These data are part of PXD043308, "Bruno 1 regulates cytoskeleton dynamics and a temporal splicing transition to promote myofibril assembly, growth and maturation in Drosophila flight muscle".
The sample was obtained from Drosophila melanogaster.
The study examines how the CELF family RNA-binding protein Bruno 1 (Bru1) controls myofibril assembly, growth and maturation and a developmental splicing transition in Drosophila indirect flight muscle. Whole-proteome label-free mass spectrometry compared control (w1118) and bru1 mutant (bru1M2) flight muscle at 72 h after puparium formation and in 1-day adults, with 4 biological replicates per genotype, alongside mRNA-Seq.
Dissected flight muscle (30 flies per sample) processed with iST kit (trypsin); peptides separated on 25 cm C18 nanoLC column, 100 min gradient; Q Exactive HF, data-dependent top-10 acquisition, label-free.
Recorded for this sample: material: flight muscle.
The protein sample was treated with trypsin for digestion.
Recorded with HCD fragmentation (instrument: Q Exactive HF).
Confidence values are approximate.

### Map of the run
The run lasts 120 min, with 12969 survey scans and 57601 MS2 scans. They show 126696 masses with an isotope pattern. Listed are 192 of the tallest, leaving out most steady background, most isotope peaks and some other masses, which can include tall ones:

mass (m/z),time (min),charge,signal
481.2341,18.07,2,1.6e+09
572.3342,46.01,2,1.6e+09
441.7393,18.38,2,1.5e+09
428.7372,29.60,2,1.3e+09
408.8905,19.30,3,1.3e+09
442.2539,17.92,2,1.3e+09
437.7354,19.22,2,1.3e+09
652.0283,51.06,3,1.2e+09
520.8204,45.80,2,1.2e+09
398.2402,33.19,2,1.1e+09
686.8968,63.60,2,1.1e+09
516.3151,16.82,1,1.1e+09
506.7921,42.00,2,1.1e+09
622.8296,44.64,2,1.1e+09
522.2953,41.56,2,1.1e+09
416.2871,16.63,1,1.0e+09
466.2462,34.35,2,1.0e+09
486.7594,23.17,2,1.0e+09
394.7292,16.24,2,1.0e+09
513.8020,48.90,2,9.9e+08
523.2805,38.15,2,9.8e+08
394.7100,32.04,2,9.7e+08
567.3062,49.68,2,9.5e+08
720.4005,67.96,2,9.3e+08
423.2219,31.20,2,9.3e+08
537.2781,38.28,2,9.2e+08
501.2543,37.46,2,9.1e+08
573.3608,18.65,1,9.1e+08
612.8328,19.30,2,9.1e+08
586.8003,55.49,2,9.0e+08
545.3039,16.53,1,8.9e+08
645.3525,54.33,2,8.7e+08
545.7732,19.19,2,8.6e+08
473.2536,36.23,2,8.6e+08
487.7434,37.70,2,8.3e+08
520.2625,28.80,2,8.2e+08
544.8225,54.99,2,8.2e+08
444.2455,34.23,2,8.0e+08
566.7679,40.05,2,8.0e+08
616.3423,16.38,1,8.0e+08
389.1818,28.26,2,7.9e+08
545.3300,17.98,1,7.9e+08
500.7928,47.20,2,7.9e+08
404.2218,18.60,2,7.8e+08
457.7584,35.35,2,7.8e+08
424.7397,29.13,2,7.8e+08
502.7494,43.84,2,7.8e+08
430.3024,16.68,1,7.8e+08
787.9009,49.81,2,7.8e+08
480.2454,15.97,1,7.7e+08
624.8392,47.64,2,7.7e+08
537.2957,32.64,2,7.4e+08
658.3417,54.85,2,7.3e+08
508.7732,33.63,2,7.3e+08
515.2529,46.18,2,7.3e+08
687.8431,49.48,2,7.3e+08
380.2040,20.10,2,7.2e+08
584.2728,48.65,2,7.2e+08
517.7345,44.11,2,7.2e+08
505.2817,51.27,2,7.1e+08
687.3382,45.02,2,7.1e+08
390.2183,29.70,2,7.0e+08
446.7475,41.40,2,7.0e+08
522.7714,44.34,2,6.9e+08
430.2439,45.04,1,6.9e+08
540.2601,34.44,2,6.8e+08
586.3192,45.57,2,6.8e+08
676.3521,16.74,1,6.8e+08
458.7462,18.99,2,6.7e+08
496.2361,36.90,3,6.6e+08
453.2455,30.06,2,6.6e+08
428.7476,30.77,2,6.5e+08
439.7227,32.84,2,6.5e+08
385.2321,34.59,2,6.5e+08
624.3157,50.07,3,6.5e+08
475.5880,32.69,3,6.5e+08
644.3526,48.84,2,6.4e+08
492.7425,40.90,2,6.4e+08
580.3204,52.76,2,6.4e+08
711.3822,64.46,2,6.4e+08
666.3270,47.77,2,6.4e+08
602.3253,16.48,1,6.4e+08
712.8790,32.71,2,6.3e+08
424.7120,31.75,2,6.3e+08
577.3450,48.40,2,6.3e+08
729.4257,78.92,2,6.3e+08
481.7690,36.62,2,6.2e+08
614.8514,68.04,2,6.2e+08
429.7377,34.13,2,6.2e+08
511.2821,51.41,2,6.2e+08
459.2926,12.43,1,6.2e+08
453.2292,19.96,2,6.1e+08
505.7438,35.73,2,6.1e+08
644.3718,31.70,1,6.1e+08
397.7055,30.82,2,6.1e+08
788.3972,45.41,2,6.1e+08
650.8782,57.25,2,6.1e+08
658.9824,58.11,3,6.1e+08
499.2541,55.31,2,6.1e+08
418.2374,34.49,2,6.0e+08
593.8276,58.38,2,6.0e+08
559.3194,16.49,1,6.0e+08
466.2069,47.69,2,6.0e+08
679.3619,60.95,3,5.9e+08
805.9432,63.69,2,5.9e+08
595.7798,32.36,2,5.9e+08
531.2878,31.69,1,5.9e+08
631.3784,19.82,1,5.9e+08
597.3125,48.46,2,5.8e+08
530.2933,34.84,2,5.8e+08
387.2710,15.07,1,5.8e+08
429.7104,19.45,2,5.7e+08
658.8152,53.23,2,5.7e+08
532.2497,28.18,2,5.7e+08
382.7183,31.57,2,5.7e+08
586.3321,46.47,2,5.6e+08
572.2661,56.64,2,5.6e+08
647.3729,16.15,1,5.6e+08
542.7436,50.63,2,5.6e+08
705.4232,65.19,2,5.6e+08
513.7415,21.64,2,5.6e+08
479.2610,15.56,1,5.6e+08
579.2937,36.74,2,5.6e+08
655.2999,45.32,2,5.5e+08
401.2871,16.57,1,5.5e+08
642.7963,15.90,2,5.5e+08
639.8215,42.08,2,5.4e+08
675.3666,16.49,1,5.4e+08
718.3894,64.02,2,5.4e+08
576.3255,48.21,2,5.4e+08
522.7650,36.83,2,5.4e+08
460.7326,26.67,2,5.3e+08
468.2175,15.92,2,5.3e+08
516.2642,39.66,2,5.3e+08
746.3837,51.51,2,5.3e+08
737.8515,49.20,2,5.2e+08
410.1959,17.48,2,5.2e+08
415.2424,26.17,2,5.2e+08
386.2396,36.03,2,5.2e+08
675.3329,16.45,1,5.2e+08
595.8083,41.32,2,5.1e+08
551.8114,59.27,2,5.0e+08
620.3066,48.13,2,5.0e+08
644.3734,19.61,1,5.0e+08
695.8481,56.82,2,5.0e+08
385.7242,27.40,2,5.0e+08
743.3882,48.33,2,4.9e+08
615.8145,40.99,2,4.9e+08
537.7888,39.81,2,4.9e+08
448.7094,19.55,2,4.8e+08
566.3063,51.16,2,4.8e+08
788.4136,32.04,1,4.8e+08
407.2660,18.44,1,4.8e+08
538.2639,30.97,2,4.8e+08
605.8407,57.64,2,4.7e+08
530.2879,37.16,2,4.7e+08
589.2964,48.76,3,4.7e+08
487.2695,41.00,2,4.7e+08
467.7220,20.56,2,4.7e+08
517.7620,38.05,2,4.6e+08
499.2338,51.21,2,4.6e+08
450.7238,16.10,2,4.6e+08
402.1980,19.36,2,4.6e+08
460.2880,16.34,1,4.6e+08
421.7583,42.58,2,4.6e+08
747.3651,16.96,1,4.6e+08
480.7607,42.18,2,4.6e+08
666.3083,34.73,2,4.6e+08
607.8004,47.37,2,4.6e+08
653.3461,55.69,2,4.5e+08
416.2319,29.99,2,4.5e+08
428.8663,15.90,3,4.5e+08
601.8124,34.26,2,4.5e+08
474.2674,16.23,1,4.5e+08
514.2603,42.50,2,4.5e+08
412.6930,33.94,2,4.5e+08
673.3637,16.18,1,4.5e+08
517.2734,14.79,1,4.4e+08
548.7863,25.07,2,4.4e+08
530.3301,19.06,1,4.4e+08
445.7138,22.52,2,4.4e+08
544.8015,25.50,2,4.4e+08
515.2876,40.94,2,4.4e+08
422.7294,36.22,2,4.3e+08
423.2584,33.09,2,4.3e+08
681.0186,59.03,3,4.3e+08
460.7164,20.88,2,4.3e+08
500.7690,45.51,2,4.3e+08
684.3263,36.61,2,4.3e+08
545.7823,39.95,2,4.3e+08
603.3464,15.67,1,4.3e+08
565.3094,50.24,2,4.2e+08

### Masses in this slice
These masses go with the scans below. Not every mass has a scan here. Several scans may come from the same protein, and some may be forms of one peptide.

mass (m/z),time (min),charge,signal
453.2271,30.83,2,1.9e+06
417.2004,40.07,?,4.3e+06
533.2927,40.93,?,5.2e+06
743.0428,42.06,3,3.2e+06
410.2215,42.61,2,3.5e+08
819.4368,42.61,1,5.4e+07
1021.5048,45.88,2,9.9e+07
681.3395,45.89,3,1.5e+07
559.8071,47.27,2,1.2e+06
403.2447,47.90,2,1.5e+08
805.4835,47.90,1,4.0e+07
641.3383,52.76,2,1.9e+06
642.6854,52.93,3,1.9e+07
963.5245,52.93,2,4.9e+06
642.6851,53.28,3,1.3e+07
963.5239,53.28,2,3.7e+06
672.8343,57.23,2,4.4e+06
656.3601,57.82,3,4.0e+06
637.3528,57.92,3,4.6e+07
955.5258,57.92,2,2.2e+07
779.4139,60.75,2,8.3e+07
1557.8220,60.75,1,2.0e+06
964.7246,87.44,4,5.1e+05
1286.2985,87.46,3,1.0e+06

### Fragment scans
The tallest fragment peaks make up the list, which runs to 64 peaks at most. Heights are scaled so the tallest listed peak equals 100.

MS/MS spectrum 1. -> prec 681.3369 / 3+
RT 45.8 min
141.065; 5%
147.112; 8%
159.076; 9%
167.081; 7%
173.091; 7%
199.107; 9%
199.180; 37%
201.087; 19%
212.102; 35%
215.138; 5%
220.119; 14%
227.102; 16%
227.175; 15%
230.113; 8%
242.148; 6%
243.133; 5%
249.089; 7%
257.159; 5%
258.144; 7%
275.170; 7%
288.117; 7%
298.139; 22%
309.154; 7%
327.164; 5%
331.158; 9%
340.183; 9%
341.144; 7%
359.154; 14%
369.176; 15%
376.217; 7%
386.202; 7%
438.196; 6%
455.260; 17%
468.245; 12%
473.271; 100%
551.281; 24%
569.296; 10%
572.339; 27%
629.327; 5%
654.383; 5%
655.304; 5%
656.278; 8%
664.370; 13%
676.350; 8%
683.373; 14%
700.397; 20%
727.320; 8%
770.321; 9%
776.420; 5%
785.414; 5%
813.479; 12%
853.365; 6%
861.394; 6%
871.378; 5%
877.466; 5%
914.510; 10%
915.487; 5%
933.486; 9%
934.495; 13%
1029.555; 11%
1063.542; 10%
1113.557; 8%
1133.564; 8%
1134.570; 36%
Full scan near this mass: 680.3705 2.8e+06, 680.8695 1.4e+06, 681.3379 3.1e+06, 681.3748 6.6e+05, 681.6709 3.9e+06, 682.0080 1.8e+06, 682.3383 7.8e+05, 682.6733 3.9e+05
Rank 1: ASAEPEAASAQDTLQVPTQK
Chance of being right: 99%
Source protein: Stretchin-Mlck, isoform R (Strn-Mlck, A1ZA73)
Assignments: [(473.271, "y4"), (212.102, "b3-H2O"), (572.339, "y5"), (298.139, "internal-AEP"), (700.397, "y6"), (201.087, "internal-AE"), (455.260, "y4-H2O"), (227.102, "internal-EP"), (369.176, "internal-PEAA"), (683.373, "y6-NH3"), (359.154, "b4"), (813.479, "y7"), (1029.555, "y9"), (159.076, "b2"), (331.158, "a4"), (199.107, "internal-PT"), (147.112, "y1"), (727.320, "b8"), (230.113, "b3"), (275.170, "y2"), (258.144, "y2-NH3"), (173.091, "internal-AE-CO"), (376.217, "y3"), (341.144, "b4-H2O"), (288.117, "internal-SAE"), (309.154, "internal-PTQ-H2O"), (438.196, "b5-H2O"), (242.148, "internal-LQ"), (215.138, "internal-TL"), (327.164, "internal-PTQ"), (257.159, "y2-H2O"), (141.065, "b2-H2O")]

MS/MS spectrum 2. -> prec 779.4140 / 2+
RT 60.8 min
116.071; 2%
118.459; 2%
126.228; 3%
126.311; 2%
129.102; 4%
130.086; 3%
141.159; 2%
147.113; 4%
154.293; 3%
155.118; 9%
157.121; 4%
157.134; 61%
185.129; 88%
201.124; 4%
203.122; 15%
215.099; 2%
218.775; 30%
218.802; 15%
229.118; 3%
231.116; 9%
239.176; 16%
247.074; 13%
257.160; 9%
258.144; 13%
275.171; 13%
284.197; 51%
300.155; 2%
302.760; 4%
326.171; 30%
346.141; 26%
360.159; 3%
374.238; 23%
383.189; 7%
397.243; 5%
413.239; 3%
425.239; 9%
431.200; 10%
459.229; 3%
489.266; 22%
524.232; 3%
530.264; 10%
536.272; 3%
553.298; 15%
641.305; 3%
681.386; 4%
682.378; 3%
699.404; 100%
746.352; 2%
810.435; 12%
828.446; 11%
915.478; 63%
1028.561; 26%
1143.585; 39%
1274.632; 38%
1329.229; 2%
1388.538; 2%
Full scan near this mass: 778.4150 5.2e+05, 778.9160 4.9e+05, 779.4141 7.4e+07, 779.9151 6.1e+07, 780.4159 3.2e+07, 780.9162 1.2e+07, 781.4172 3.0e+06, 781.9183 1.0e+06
Rank 1: ALVMDISEPLDVQK
Chance of being right: 99%
Source protein: Stretchin-Mlck, isoform R (Strn-Mlck, A1ZA73)
Assignments: [(699.404, "y6"), (185.129, "b2"), (915.478, "y8"), (157.134, "a2"), (284.197, "b3"), (1143.585, "y10"), (1274.632, "y11"), (326.171, "internal-PLD"), (346.141, "internal-VMD"), (1028.561, "y9"), (374.238, "y3"), (489.266, "y4"), (553.298, "internal-PLDVQ"), (203.122, "internal-VM-CO"), (247.074, "internal-MD"), (258.144, "y2-NH3"), (275.171, "y2"), (810.435, "y7-H2O"), (828.446, "y7"), (530.264, "b5"), (425.239, "internal-PLDV"), (231.116, "internal-VM"), (257.160, "y2-H2O"), (201.124, "internal-IS"), (681.386, "y6-H2O"), (129.102, "y1-H2O"), (147.113, "y1"), (360.159, "internal-MDI"), (459.229, "internal-LVMD"), (229.118, "internal-DI"), (682.378, "y6-NH3"), (130.086, "y1-NH3")]

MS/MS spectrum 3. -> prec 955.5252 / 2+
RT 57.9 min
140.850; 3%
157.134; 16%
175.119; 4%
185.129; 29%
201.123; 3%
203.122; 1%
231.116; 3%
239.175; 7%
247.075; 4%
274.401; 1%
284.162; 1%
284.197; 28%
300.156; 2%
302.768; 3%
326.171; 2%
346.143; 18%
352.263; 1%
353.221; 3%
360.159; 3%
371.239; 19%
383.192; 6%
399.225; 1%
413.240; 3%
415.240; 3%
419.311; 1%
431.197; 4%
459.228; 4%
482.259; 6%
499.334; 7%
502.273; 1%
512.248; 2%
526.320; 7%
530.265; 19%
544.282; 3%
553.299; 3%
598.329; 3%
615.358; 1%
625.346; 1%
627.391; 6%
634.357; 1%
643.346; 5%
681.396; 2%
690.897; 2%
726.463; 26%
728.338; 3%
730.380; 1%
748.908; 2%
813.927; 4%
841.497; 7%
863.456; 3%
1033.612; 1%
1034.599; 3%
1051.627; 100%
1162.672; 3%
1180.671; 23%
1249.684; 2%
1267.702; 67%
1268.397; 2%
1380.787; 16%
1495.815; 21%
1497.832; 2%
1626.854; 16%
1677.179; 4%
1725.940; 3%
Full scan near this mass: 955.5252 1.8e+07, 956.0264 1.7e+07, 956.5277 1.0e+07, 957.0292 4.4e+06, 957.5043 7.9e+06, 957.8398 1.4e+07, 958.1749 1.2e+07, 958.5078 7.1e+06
Against scan 2, the neutral mass is about 352.22 Da heavier. The peaks in common include that scan's b2, b3 and b5. Shifted by that mass: that scan's y1 to 499.334 (y4 here), y2 to 627.391 (y5 here), y3 to 726.463 (y6 here), y4 to 841.497 (y7 here), y6 to 1051.627 (y9 here).
Rank 1: ALVMDISEPLDVQKPVR
Chance of being right: 99%
Source protein: Stretchin-Mlck, isoform R (Strn-Mlck, A1ZA73)
Assignments: [(1051.627, "y9"), (1267.702, "y11"), (185.129, "b2"), (284.197, "b3"), (726.463, "y6"), (1180.671, "y10"), (1495.815, "y13"), (371.239, "y3"), (530.265, "b5"), (346.143, "internal-VMD"), (1626.854, "y14"), (157.134, "a2"), (1380.787, "y12"), (526.320, "y9(2+)"), (841.497, "y7"), (499.334, "y4"), (627.391, "y5"), (643.346, "b6"), (813.927, "y14(2+)"), (175.119, "y1"), (247.075, "internal-MD"), (459.228, "internal-LVMD"), (1034.599, "y9-NH3"), (360.159, "internal-MDI"), (201.123, "internal-IS"), (231.116, "internal-VM"), (553.299, "internal-PLDVQ"), (415.240, "b4"), (681.396, "internal-PLDVQK"), (1249.684, "y11-H2O"), (326.171, "internal-PLD"), (690.897, "y12(2+)"), (615.358, "a6"), (502.273, "a5"), (634.357, "y11(2+)"), (203.122, "internal-VM-CO"), (1033.612, "y9-H2O"), (730.380, "b7")]

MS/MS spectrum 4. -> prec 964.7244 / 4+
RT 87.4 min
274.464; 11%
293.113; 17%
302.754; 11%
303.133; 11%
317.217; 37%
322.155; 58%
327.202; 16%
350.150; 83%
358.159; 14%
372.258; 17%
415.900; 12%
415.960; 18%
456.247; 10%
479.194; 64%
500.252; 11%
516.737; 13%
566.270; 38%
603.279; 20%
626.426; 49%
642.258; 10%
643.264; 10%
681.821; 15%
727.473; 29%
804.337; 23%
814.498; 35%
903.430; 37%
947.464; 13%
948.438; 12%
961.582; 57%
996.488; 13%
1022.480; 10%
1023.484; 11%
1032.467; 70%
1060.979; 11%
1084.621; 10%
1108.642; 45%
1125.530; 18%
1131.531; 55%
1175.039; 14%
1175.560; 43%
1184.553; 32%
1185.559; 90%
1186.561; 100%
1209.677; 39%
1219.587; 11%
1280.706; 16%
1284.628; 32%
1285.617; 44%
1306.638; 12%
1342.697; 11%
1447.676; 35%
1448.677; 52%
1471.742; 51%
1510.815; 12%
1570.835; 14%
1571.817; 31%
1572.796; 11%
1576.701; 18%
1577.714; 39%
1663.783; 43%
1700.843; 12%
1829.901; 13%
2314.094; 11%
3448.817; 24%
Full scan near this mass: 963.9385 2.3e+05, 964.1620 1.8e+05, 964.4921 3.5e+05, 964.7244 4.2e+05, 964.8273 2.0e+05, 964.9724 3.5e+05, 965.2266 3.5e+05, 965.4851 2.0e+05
Rank 1: AAVM[Oxidation]DVSNVEVIYVVEEYEEVEEEEIIEEVKPK with an M+1 precursor
Chance of being right: 90%
Source protein: Stretchin-Mlck, isoform R (Strn-Mlck, A1ZA73)
Assignments: [(1032.467, "b10"), (1131.531, "b11"), (1471.742, "y12"), (1285.617, "prec(3+)"), (903.430, "b9"), (603.279, "b6"), (1125.530, "y18(2+)"), (372.258, "y3"), (1570.835, "y13"), (996.488, "y16(2+)"), (1342.697, "y11"), (1084.621, "y9")]

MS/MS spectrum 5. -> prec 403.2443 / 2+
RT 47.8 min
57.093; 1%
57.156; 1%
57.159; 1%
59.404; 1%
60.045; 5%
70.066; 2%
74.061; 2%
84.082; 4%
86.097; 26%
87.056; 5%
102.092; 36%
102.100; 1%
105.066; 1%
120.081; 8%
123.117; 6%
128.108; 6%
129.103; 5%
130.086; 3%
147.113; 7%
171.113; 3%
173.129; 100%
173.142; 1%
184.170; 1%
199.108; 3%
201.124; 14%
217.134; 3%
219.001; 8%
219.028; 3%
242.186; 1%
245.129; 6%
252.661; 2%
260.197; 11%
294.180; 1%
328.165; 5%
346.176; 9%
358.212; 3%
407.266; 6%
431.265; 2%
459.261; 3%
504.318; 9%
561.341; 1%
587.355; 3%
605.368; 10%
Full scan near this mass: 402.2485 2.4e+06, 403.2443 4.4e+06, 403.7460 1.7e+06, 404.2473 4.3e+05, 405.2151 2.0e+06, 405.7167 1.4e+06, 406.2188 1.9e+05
Rank 1: SITPFLK
Chance of being right: 99%
Source protein: Stretchin-Mlck, isoform R (Strn-Mlck, A1ZA73)
Assignments: [(173.129, "a2"), (86.097, "immonium L/I"), (201.124, "b2"), (260.197, "y2"), (605.368, "y5"), (346.176, "internal-TPF"), (504.318, "y4"), (120.081, "immonium F"), (147.113, "y1"), (245.129, "internal-PF"), (407.266, "y3"), (60.045, "a1"), (129.103, "y1-H2O"), (328.165, "internal-TPF-H2O"), (84.082, "immonium K-NH3"), (587.355, "y5-H2O"), (358.212, "internal-PFL"), (217.134, "internal-PF-CO"), (199.108, "internal-TP"), (130.086, "y1-NH3"), (459.261, "internal-ITPF"), (171.113, "internal-TP-CO"), (70.066, "immonium P"), (74.061, "immonium T"), (252.661, "y4(2+)"), (294.180, "y5-H2O(2+)"), (242.186, "y2-H2O")]

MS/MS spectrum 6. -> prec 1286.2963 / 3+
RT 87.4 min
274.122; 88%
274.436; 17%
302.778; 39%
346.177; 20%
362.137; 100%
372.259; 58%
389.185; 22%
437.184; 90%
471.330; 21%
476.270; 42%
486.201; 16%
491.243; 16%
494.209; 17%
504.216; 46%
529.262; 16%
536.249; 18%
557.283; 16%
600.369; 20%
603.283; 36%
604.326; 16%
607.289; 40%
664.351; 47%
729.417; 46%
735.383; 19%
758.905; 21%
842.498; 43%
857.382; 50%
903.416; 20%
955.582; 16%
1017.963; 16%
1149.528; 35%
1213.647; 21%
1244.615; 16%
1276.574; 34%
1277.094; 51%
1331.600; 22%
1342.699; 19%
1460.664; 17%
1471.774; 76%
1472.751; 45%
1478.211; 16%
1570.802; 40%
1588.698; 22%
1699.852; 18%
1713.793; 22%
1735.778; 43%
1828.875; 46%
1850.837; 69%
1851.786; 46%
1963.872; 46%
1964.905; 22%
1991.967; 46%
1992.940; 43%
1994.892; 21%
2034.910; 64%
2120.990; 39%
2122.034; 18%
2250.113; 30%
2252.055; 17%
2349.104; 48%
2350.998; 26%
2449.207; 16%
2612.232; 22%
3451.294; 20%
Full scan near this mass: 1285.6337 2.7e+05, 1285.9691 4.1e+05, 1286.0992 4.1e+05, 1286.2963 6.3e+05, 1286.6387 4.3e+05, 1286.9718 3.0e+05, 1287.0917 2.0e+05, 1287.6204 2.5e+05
Rank 1: AAVM[Oxidation]DVSNVEVIYVVEEYEEVEEEEIIEEVKPK with an M+2 precursor
Chance of being right: 99%
Source protein: Stretchin-Mlck, isoform R (Strn-Mlck, A1ZA73)
Assignments: [(362.137, "internal-VM[Oxidation]D"), (1471.774, "y12"), (372.259, "y3"), (2349.104, "y19"), (1991.967, "y16"), (504.216, "b5"), (1828.875, "y15"), (729.417, "y6"), (842.498, "y7"), (1570.802, "y13"), (2120.990, "y17"), (603.283, "b6"), (389.185, "b4"), (471.330, "y4"), (1213.647, "y10"), (903.416, "b9"), (600.369, "y5"), (1342.699, "y11"), (1699.852, "y14"), (486.201, "b5-H2O"), (1244.615, "b12"), (955.582, "y8")]

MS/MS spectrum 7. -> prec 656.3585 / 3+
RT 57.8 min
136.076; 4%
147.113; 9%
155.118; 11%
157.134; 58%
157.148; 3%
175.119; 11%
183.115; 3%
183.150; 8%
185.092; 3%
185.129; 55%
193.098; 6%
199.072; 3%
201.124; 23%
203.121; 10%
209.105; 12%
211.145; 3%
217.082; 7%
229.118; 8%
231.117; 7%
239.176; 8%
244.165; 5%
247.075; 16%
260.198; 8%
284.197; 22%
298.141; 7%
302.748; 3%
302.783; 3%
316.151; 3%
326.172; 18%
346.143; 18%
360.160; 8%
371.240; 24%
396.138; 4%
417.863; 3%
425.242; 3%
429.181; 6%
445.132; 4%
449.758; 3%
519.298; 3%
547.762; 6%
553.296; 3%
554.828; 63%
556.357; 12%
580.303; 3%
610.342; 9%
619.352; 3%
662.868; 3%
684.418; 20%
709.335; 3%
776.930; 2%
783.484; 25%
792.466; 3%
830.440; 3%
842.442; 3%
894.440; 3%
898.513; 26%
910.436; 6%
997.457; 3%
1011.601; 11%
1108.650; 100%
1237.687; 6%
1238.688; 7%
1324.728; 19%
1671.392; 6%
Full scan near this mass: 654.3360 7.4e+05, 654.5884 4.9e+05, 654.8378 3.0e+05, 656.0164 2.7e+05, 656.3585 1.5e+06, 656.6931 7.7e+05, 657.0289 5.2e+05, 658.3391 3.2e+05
Against scan 3, this peptide measures about 57.02 Da heavier. Shared peaks include that scan's b2, b3, y1 and y3. Moved by the same mass: that scan's y4 to 556.357, y5 to 684.418, y6 to 783.484, y7 to 898.513, y9 to 1108.650.
Rank 1: ALVMDISEPLDVQK[Carbamidomethyl]PVR
Chance of being right: 90%
Source protein: Stretchin-Mlck, isoform R (Strn-Mlck, A1ZA73)
Assignments: [(1108.650, "y9"), (554.828, "y9(2+)"), (157.134, "a2"), (185.129, "b2"), (898.513, "y7"), (783.484, "y6"), (371.240, "y3"), (201.124, "internal-IS"), (284.197, "b3"), (684.418, "y5"), (1324.728, "y11"), (346.143, "internal-VMD"), (326.172, "internal-PLD"), (247.075, "internal-MD"), (556.357, "y4"), (1011.601, "y8"), (175.119, "y1"), (203.121, "internal-VM-CO"), (610.342, "y10-H2O(2+)"), (229.118, "internal-DI"), (183.150, "internal-PL-CO"), (360.160, "internal-MDI"), (1238.688, "y10 iso1"), (298.141, "internal-DIS-H2O"), (231.117, "internal-VM"), (217.082, "internal-SE"), (1237.687, "y10"), (449.758, "y7(2+)"), (662.868, "y11(2+)"), (183.115, "internal-IS-H2O"), (842.442, "y14(2+)"), (553.296, "internal-PLDVQ"), (425.242, "internal-PLDV"), (199.072, "internal-SE-H2O"), (211.145, "internal-PL"), (619.352, "y10(2+)"), (316.151, "internal-DIS"), (776.930, "y13(2+)")]

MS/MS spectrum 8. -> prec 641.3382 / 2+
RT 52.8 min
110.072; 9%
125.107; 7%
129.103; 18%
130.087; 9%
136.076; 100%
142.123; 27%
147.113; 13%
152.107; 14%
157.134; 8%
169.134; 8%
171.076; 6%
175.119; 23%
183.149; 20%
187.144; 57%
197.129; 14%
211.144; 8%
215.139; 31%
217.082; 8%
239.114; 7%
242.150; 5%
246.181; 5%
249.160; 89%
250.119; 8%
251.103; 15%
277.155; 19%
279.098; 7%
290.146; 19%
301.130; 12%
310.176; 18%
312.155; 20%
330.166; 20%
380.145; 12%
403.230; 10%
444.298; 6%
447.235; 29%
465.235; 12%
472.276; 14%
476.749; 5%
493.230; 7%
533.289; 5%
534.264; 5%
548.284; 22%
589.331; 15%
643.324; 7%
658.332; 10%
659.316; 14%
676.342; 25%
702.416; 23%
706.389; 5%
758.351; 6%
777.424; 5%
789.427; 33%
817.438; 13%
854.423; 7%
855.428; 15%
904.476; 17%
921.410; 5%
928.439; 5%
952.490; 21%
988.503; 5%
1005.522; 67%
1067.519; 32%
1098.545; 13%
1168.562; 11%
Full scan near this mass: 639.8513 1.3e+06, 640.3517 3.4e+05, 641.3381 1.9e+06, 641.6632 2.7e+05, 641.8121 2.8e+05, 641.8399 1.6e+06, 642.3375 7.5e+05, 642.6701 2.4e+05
Rank 1: YITSDLSVIDR
Chance of being right: 99%
Source protein: Stretchin-Mlck, isoform R (Strn-Mlck, A1ZA73)
Assignments: [(136.076, "immonium Y"), (249.160, "a2"), (1005.522, "y9"), (175.119, "y1"), (702.416, "y6"), (290.146, "y2"), (277.155, "b2"), (904.476, "y8"), (589.331, "y5"), (817.438, "y7"), (465.235, "b4"), (403.230, "y3"), (988.503, "y9-NH3")]

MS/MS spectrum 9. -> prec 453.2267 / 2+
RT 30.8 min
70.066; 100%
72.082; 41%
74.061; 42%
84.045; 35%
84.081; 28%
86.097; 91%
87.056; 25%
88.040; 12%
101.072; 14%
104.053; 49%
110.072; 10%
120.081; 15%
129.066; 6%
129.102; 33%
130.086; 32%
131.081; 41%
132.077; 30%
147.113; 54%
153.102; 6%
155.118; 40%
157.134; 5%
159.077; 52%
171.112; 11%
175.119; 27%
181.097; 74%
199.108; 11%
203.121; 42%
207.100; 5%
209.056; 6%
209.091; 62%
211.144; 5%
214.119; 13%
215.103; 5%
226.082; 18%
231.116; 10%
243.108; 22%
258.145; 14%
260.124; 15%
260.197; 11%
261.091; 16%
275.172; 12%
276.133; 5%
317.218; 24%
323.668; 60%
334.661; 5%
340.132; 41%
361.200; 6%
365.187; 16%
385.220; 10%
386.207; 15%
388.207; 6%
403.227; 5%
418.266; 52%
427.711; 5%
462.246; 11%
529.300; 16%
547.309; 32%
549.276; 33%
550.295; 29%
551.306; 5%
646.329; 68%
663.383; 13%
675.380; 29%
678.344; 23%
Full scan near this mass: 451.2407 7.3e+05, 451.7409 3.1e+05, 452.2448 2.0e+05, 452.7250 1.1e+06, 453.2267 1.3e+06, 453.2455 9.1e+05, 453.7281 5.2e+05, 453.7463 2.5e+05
Rank 1: SATPSTWR
Chance of being right: 99%
Source protein: Stretchin-Mlck, isoform R (Strn-Mlck, A1ZA73)
Assignments: [(70.066, "immonium P"), (646.329, "y5"), (323.668, "y5(2+)"), (159.077, "b2"), (74.061, "immonium T"), (131.081, "a2"), (549.276, "y4"), (175.119, "y1"), (365.187, "y6-H2O(2+)"), (260.124, "b3"), (462.246, "y3"), (361.200, "y2")]

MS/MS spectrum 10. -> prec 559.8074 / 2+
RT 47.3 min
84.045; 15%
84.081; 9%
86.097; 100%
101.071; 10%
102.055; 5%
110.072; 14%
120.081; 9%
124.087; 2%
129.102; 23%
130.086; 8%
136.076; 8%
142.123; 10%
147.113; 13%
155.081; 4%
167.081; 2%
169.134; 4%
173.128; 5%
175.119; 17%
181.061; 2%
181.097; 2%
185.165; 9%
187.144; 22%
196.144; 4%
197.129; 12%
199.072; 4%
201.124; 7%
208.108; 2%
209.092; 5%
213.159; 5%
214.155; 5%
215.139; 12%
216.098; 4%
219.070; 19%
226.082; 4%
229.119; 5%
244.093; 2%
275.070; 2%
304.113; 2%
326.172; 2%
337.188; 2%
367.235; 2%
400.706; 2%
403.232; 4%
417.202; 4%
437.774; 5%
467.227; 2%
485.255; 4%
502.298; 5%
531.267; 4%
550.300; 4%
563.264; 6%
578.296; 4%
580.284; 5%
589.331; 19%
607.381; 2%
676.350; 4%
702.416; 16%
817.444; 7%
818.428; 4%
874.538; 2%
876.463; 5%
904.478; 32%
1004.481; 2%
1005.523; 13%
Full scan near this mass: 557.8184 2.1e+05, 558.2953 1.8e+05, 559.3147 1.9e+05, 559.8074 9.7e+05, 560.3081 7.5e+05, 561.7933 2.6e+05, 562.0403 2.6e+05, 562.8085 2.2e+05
Compared with scan 8, this peptide measures about 163.06 Da lighter. Recurring here: scan 8's y1, y3, y5, y6, y7, y8 and y9.
Rank 1: ITSDLSVIDR
Chance of being right: 99%
Source protein: Stretchin-Mlck, isoform R (Strn-Mlck, A1ZA73)
Assignments: [(86.097, "immonium L/I"), (904.478, "y8"), (187.144, "a2"), (589.331, "y5"), (175.119, "y1"), (702.416, "y6"), (1005.523, "y9"), (215.139, "b2"), (197.129, "b2-H2O"), (185.165, "internal-VI-CO"), (201.124, "internal-LS"), (817.444, "y7"), (213.159, "internal-VI"), (229.119, "internal-DL"), (173.128, "internal-LS-CO"), (502.298, "y4"), (417.202, "b4"), (403.232, "y3"), (304.113, "internal-TSD"), (400.706, "y7-NH3(2+)")]

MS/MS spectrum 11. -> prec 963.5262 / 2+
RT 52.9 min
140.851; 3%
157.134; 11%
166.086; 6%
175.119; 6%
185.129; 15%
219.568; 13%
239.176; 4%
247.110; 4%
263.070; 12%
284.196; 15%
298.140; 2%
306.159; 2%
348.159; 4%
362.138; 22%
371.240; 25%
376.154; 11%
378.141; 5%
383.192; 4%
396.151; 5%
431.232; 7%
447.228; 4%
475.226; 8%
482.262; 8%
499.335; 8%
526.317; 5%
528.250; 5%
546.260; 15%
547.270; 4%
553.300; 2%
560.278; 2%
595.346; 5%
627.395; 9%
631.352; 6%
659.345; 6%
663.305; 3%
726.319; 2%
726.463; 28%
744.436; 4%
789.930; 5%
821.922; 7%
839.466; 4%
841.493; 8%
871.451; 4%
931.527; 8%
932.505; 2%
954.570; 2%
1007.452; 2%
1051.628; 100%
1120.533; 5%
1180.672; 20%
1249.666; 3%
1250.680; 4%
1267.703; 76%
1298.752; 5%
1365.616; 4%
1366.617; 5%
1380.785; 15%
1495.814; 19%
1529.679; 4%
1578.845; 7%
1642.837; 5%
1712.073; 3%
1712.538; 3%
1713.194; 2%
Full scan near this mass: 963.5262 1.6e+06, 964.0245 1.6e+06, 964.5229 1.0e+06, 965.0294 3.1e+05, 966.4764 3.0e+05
Compared with scan 3, this peptide measures about 16.00 Da heavier. Recurring here: that scan's y6, y7, y9, y9(2+), y10, y11, y12 and y13. Shifted by that mass, divided by the ion's charge: that scan's b4 to 431.232, b5 to 546.260, b6 to 659.345, y14 to 1642.837, y14(2+) to 821.922.
Rank 1: ALVM[Oxidation]DISEPLDVQKPVR
Chance of being right: 99%
Source protein: Stretchin-Mlck, isoform R (Strn-Mlck, A1ZA73)
Assignments: [(1051.628, "y9"), (1267.703, "y11"), (726.463, "y6"), (371.240, "y3"), (362.138, "internal-VM[Oxidation]D"), (1180.672, "y10"), (1495.814, "y13"), (284.196, "b3"), (185.129, "b2"), (1380.785, "y12"), (546.260, "b5"), (263.070, "internal-M[Oxidation]D"), (157.134, "a2"), (376.154, "internal-M[Oxidation]DI"), (627.395, "y5"), (499.335, "y4"), (482.262, "b5-CH4SO"), (475.226, "internal-LVM[Oxidation]D"), (931.527, "prec-CH4SO(2+)"), (841.493, "y7"), (821.922, "y14(2+)"), (431.232, "b4"), (1578.845, "y14-CH4SO"), (659.345, "b6"), (175.119, "y1"), (631.352, "a6"), (789.930, "y14-CH4SO(2+)"), (595.346, "b6-CH4SO"), (526.317, "y9(2+)"), (1642.837, "y14"), (528.250, "b5-H2O"), (247.110, "internal-VM[Oxidation]"), (1250.680, "y11-NH3"), (954.570, "y8"), (553.300, "internal-PLDVQ")]

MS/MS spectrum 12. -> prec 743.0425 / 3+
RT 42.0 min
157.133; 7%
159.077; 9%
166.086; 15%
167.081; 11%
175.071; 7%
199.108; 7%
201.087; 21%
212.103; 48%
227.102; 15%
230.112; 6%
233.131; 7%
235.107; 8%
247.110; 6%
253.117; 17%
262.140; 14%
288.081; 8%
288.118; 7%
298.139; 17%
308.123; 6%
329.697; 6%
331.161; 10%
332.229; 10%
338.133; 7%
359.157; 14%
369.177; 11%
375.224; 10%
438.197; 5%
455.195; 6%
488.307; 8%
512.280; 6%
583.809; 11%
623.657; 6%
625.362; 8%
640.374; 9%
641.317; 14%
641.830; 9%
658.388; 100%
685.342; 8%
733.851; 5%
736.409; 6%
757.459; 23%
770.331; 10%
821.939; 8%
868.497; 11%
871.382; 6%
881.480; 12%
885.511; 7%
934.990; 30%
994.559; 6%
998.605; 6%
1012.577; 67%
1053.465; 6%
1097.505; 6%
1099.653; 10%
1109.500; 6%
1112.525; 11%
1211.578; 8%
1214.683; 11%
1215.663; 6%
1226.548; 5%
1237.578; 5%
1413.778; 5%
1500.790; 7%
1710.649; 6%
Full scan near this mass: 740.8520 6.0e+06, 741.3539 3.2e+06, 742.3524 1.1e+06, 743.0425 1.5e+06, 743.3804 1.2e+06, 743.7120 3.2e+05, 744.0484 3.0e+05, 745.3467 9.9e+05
Relative to scan 1, this peptide measures about 185.12 Da heavier. Shared peaks include that scan's b2, b3 and b4. Shifted by that mass: scan 1's y1 to 332.229 (y2 here), y4 to 658.388 (y5 here), y5 to 757.459 (y6 here), y6 to 885.511 (y7 here), y7 to 998.605 (y8 here).
Rank 1: ASAEPEAASAQDTLQVPTQK[Carbamidomethyl]K
Chance of being right: 70%
Competing matches: ASAEPEAASAQDTLQVPTQKK[Carbamidomethyl] (prob. 5%)
Source protein: Stretchin-Mlck, isoform R (Strn-Mlck, A1ZA73), if the peptide is right
Assignments (first sequence): [(658.388, "y5"), (212.103, "b3-H2O"), (934.990, "y17(2+)"), (757.459, "y6"), (201.087, "internal-AE"), (298.139, "internal-AEP"), (227.102, "internal-EP"), (359.157, "b4"), (1214.683, "y10"), (868.497, "y7-NH3"), (369.177, "internal-PEAA"), (331.161, "a4"), (332.229, "y2"), (1099.653, "y9"), (159.077, "b2"), (640.374, "y5-H2O"), (821.939, "y15(2+)"), (885.511, "y7"), (199.108, "internal-PT"), (288.118, "internal-SAE"), (1500.790, "y13"), (230.112, "b3"), (329.697, "y5(2+)"), (512.280, "internal-PTQK[Carbamidomethyl]"), (998.605, "y8"), (1413.778, "y12"), (438.197, "b5-H2O")]

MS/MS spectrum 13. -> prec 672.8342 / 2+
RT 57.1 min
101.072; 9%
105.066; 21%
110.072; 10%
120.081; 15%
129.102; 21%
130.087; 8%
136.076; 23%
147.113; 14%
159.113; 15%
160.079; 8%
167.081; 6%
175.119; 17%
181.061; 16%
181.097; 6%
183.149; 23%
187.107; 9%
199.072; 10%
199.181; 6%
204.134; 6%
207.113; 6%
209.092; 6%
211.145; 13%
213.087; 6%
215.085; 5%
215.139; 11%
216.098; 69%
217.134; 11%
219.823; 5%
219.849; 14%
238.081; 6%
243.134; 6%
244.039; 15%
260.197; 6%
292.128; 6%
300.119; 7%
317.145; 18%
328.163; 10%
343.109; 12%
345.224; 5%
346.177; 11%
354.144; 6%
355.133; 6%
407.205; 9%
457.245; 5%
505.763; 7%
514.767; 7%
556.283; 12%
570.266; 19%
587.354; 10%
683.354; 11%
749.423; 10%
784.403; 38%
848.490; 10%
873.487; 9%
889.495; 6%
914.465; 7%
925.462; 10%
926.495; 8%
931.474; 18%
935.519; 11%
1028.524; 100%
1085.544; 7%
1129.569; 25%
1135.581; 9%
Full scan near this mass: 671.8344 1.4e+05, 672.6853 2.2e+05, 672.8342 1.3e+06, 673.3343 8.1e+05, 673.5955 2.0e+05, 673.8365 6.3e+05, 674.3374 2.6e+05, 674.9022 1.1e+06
Rank 1: SQTPFTLYMTR
Chance of being right: 99%
Source protein: Stretchin-Mlck, isoform R (Strn-Mlck, A1ZA73)
Assignments: [(1028.524, "y8"), (216.098, "b2"), (784.403, "y6"), (1129.569, "y9"), (136.076, "immonium Y"), (570.266, "y4"), (931.474, "y7"), (317.145, "b3"), (175.119, "y1"), (120.081, "immonium F"), (556.283, "y9-H2O(2+)"), (683.354, "y5"), (346.177, "internal-TPF"), (215.139, "internal-TL"), (328.163, "internal-TPF-H2O"), (199.072, "b2-NH3"), (407.205, "y3"), (101.072, "immonium Q"), (300.119, "b3-NH3"), (514.767, "y8(2+)"), (505.763, "y8-H2O(2+)")]

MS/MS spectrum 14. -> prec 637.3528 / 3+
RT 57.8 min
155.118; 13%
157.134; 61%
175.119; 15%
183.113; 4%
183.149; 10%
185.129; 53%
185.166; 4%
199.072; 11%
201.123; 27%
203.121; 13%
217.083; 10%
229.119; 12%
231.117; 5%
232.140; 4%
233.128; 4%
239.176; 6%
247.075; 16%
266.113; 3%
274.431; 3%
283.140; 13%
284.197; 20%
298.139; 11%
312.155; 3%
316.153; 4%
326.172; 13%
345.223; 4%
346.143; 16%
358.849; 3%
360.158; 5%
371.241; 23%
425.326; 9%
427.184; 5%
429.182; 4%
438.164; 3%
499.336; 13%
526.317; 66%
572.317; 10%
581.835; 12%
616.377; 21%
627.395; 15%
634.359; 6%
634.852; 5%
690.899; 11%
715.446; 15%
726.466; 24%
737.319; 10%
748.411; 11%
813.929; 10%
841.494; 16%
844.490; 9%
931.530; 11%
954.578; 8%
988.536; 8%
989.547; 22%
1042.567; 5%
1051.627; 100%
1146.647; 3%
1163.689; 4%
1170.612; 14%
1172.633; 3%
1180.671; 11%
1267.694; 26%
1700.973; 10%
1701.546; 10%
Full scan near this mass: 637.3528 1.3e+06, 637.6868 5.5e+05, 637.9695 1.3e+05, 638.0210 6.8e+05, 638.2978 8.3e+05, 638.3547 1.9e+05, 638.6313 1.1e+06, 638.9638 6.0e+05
Same neutral mass as scan 3, in a different charge state and at about the same time. Recurring here: scan 3's y7, y9, y9(2+), y10, y11, y11(2+), y12(2+) and y14(2+).
Rank 1: ALVMDISEPLDVQKPVR
Chance of being right: 99%
Source protein: Stretchin-Mlck, isoform R (Strn-Mlck, A1ZA73)
Assignments: [(1051.627, "y9"), (526.317, "y9(2+)"), (157.134, "a2"), (185.129, "b2"), (201.123, "internal-IS"), (1267.694, "y11"), (726.466, "y6"), (371.241, "y3"), (284.197, "b3"), (841.494, "y7"), (346.143, "internal-VMD"), (247.075, "internal-MD"), (627.395, "y5"), (175.119, "y1"), (326.172, "internal-PLD"), (499.336, "y4"), (203.121, "internal-VM-CO"), (581.835, "y10-H2O(2+)"), (229.119, "internal-DI"), (748.411, "y13(2+)"), (298.139, "internal-DIS-H2O"), (199.072, "internal-SE-H2O"), (1180.671, "y10"), (690.899, "y12(2+)"), (813.929, "y14(2+)"), (217.083, "internal-SE"), (954.578, "y8"), (634.359, "y11(2+)"), (360.158, "internal-MDI"), (231.117, "internal-VM"), (183.113, "internal-IS-H2O"), (316.153, "internal-DIS")]

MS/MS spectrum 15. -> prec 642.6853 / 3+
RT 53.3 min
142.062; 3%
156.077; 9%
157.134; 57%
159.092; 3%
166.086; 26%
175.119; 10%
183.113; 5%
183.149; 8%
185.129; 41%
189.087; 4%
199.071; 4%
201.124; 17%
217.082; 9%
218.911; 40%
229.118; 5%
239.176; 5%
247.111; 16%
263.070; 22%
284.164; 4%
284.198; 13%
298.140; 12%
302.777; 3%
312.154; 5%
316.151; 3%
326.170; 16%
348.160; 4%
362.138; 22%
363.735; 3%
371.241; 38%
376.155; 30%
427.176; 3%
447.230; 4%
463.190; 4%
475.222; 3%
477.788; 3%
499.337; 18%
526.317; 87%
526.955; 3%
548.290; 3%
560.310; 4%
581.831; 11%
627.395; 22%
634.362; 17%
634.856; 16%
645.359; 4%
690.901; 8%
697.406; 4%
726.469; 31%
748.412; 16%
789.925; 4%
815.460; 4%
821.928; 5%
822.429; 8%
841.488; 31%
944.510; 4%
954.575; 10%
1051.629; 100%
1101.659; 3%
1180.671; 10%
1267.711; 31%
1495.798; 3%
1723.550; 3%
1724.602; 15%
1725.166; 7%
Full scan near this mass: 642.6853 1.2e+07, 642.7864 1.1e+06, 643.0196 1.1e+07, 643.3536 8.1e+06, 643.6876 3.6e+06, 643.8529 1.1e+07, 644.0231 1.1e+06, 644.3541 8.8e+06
Same neutral mass as scan 11, in a different charge state and at about the same time. Shared peaks include scan 11's y6, y7, y8, y9, y9(2+), y10, y11 and y14(2+).
Rank 1: ALVM[Oxidation]DISEPLDVQKPVR
Chance of being right: 99%
Source protein: Stretchin-Mlck, isoform R (Strn-Mlck, A1ZA73)
Assignments: [(1051.629, "y9"), (526.317, "y9(2+)"), (157.134, "a2"), (185.129, "b2"), (371.241, "y3"), (841.488, "y7"), (1267.711, "y11"), (726.469, "y6"), (376.155, "internal-M[Oxidation]DI"), (362.138, "internal-VM[Oxidation]D"), (627.395, "y5"), (263.070, "internal-M[Oxidation]D"), (499.337, "y4"), (201.124, "internal-IS"), (634.362, "y11(2+)"), (748.412, "y13(2+)"), (326.170, "internal-PLD"), (247.111, "internal-VM[Oxidation]"), (284.198, "b3"), (298.140, "internal-DIS-H2O"), (581.831, "y10-H2O(2+)"), (954.575, "y8"), (1180.671, "y10"), (175.119, "y1"), (217.082, "internal-SE"), (690.901, "y12(2+)"), (822.429, "y14(2+) iso1"), (821.928, "y14(2+)"), (229.118, "internal-DI"), (183.113, "internal-IS-H2O"), (463.190, "internal-M[Oxidation]DIS"), (789.925, "y14-CH4SO(2+)"), (189.087, "internal-SE-CO"), (199.071, "internal-SE-H2O"), (548.290, "y14(3+)"), (475.222, "internal-LVM[Oxidation]D"), (363.735, "y6(2+)"), (477.788, "y8(2+)"), (316.151, "internal-DIS")]

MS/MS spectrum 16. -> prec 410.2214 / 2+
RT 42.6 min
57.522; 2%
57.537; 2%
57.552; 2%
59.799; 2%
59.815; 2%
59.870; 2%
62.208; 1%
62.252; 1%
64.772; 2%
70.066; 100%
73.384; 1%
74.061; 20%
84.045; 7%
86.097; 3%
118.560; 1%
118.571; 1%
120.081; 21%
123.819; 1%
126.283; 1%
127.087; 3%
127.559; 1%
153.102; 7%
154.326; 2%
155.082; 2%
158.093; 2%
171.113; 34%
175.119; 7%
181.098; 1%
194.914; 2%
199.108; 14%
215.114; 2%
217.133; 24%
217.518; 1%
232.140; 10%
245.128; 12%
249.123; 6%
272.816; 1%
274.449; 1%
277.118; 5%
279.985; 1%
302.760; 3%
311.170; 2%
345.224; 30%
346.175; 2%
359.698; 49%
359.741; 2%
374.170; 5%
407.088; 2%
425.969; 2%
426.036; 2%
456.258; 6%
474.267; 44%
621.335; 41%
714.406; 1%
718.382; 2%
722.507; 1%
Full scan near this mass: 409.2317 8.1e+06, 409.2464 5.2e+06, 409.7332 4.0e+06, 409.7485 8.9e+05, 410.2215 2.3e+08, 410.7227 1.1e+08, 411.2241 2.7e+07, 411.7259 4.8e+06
Rank 1: TPFELGR
Chance of being right: 99%
Source protein: Stretchin-Mlck, isoform R (Strn-Mlck, A1ZA73)
Assignments: [(70.066, "immonium P"), (359.698, "y6(2+)"), (474.267, "y4"), (621.335, "y5"), (171.113, "a2"), (345.224, "y3"), (217.133, "internal-PF-CO"), (120.081, "immonium F"), (74.061, "a1"), (199.108, "b2"), (245.128, "internal-PF"), (232.140, "y2"), (84.045, "immonium E-H2O"), (175.119, "y1"), (456.258, "y4-H2O"), (249.123, "internal-FE-CO"), (374.170, "internal-PFE"), (277.118, "internal-FE"), (86.097, "immonium L/I"), (718.382, "y6"), (311.170, "y5(2+)"), (346.175, "b3"), (158.093, "y1-NH3"), (215.114, "y2-NH3"), (181.098, "b2-H2O")]

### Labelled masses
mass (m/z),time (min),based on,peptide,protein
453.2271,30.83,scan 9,SATPSTWR,Strn-Mlck
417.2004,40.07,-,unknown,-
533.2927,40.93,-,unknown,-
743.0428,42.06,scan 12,ASAEPEAASAQDTLQVPTQK[Carbamidomethyl]K (uncertain),"Strn-Mlck, if the peptide is right"
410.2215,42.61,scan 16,TPFELGR,Strn-Mlck
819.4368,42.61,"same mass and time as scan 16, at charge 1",TPFELGR,Strn-Mlck
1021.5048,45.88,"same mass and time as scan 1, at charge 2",ASAEPEAASAQDTLQVPTQK,Strn-Mlck
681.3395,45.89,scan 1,ASAEPEAASAQDTLQVPTQK,Strn-Mlck
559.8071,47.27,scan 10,ITSDLSVIDR,Strn-Mlck
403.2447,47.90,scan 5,SITPFLK,Strn-Mlck
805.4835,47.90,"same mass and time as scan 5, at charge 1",SITPFLK,Strn-Mlck
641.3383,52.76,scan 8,YITSDLSVIDR,Strn-Mlck
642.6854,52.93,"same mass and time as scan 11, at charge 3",ALVM[Oxidation]DISEPLDVQKPVR,Strn-Mlck
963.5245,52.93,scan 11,ALVM[Oxidation]DISEPLDVQKPVR,Strn-Mlck
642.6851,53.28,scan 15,ALVM[Oxidation]DISEPLDVQKPVR,Strn-Mlck
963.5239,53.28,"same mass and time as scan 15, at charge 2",ALVM[Oxidation]DISEPLDVQKPVR,Strn-Mlck
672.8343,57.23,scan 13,SQTPFTLYMTR,Strn-Mlck
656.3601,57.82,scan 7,ALVMDISEPLDVQK[Carbamidomethyl]PVR,Strn-Mlck
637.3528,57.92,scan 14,ALVMDISEPLDVQKPVR,Strn-Mlck
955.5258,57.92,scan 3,ALVMDISEPLDVQKPVR,Strn-Mlck
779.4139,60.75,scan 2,ALVMDISEPLDVQK,Strn-Mlck
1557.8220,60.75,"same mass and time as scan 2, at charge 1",ALVMDISEPLDVQK,Strn-Mlck
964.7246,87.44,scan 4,AAVM[Oxidation]DVSNVEVIYVVEEYEEVEEEEIIEEVKPK with an M+1 precursor,Strn-Mlck
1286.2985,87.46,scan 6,AAVM[Oxidation]DVSNVEVIYVVEEYEEVEEEEIIEEVKPK with an M+2 precursor,Strn-Mlck

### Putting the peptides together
- Scans 1, 2, 3, 4, 5, 6, 7, 8, 9, 10, 11, 13, 14, 15 and 16: 10 peptides of Stretchin-Mlck, isoform R (Strn-Mlck, A1ZA73). These scans cover residues 13-32, 56-66, 68-82, 89-95 and 111-171 of its 1918 residues. Scan 12 may belong here too.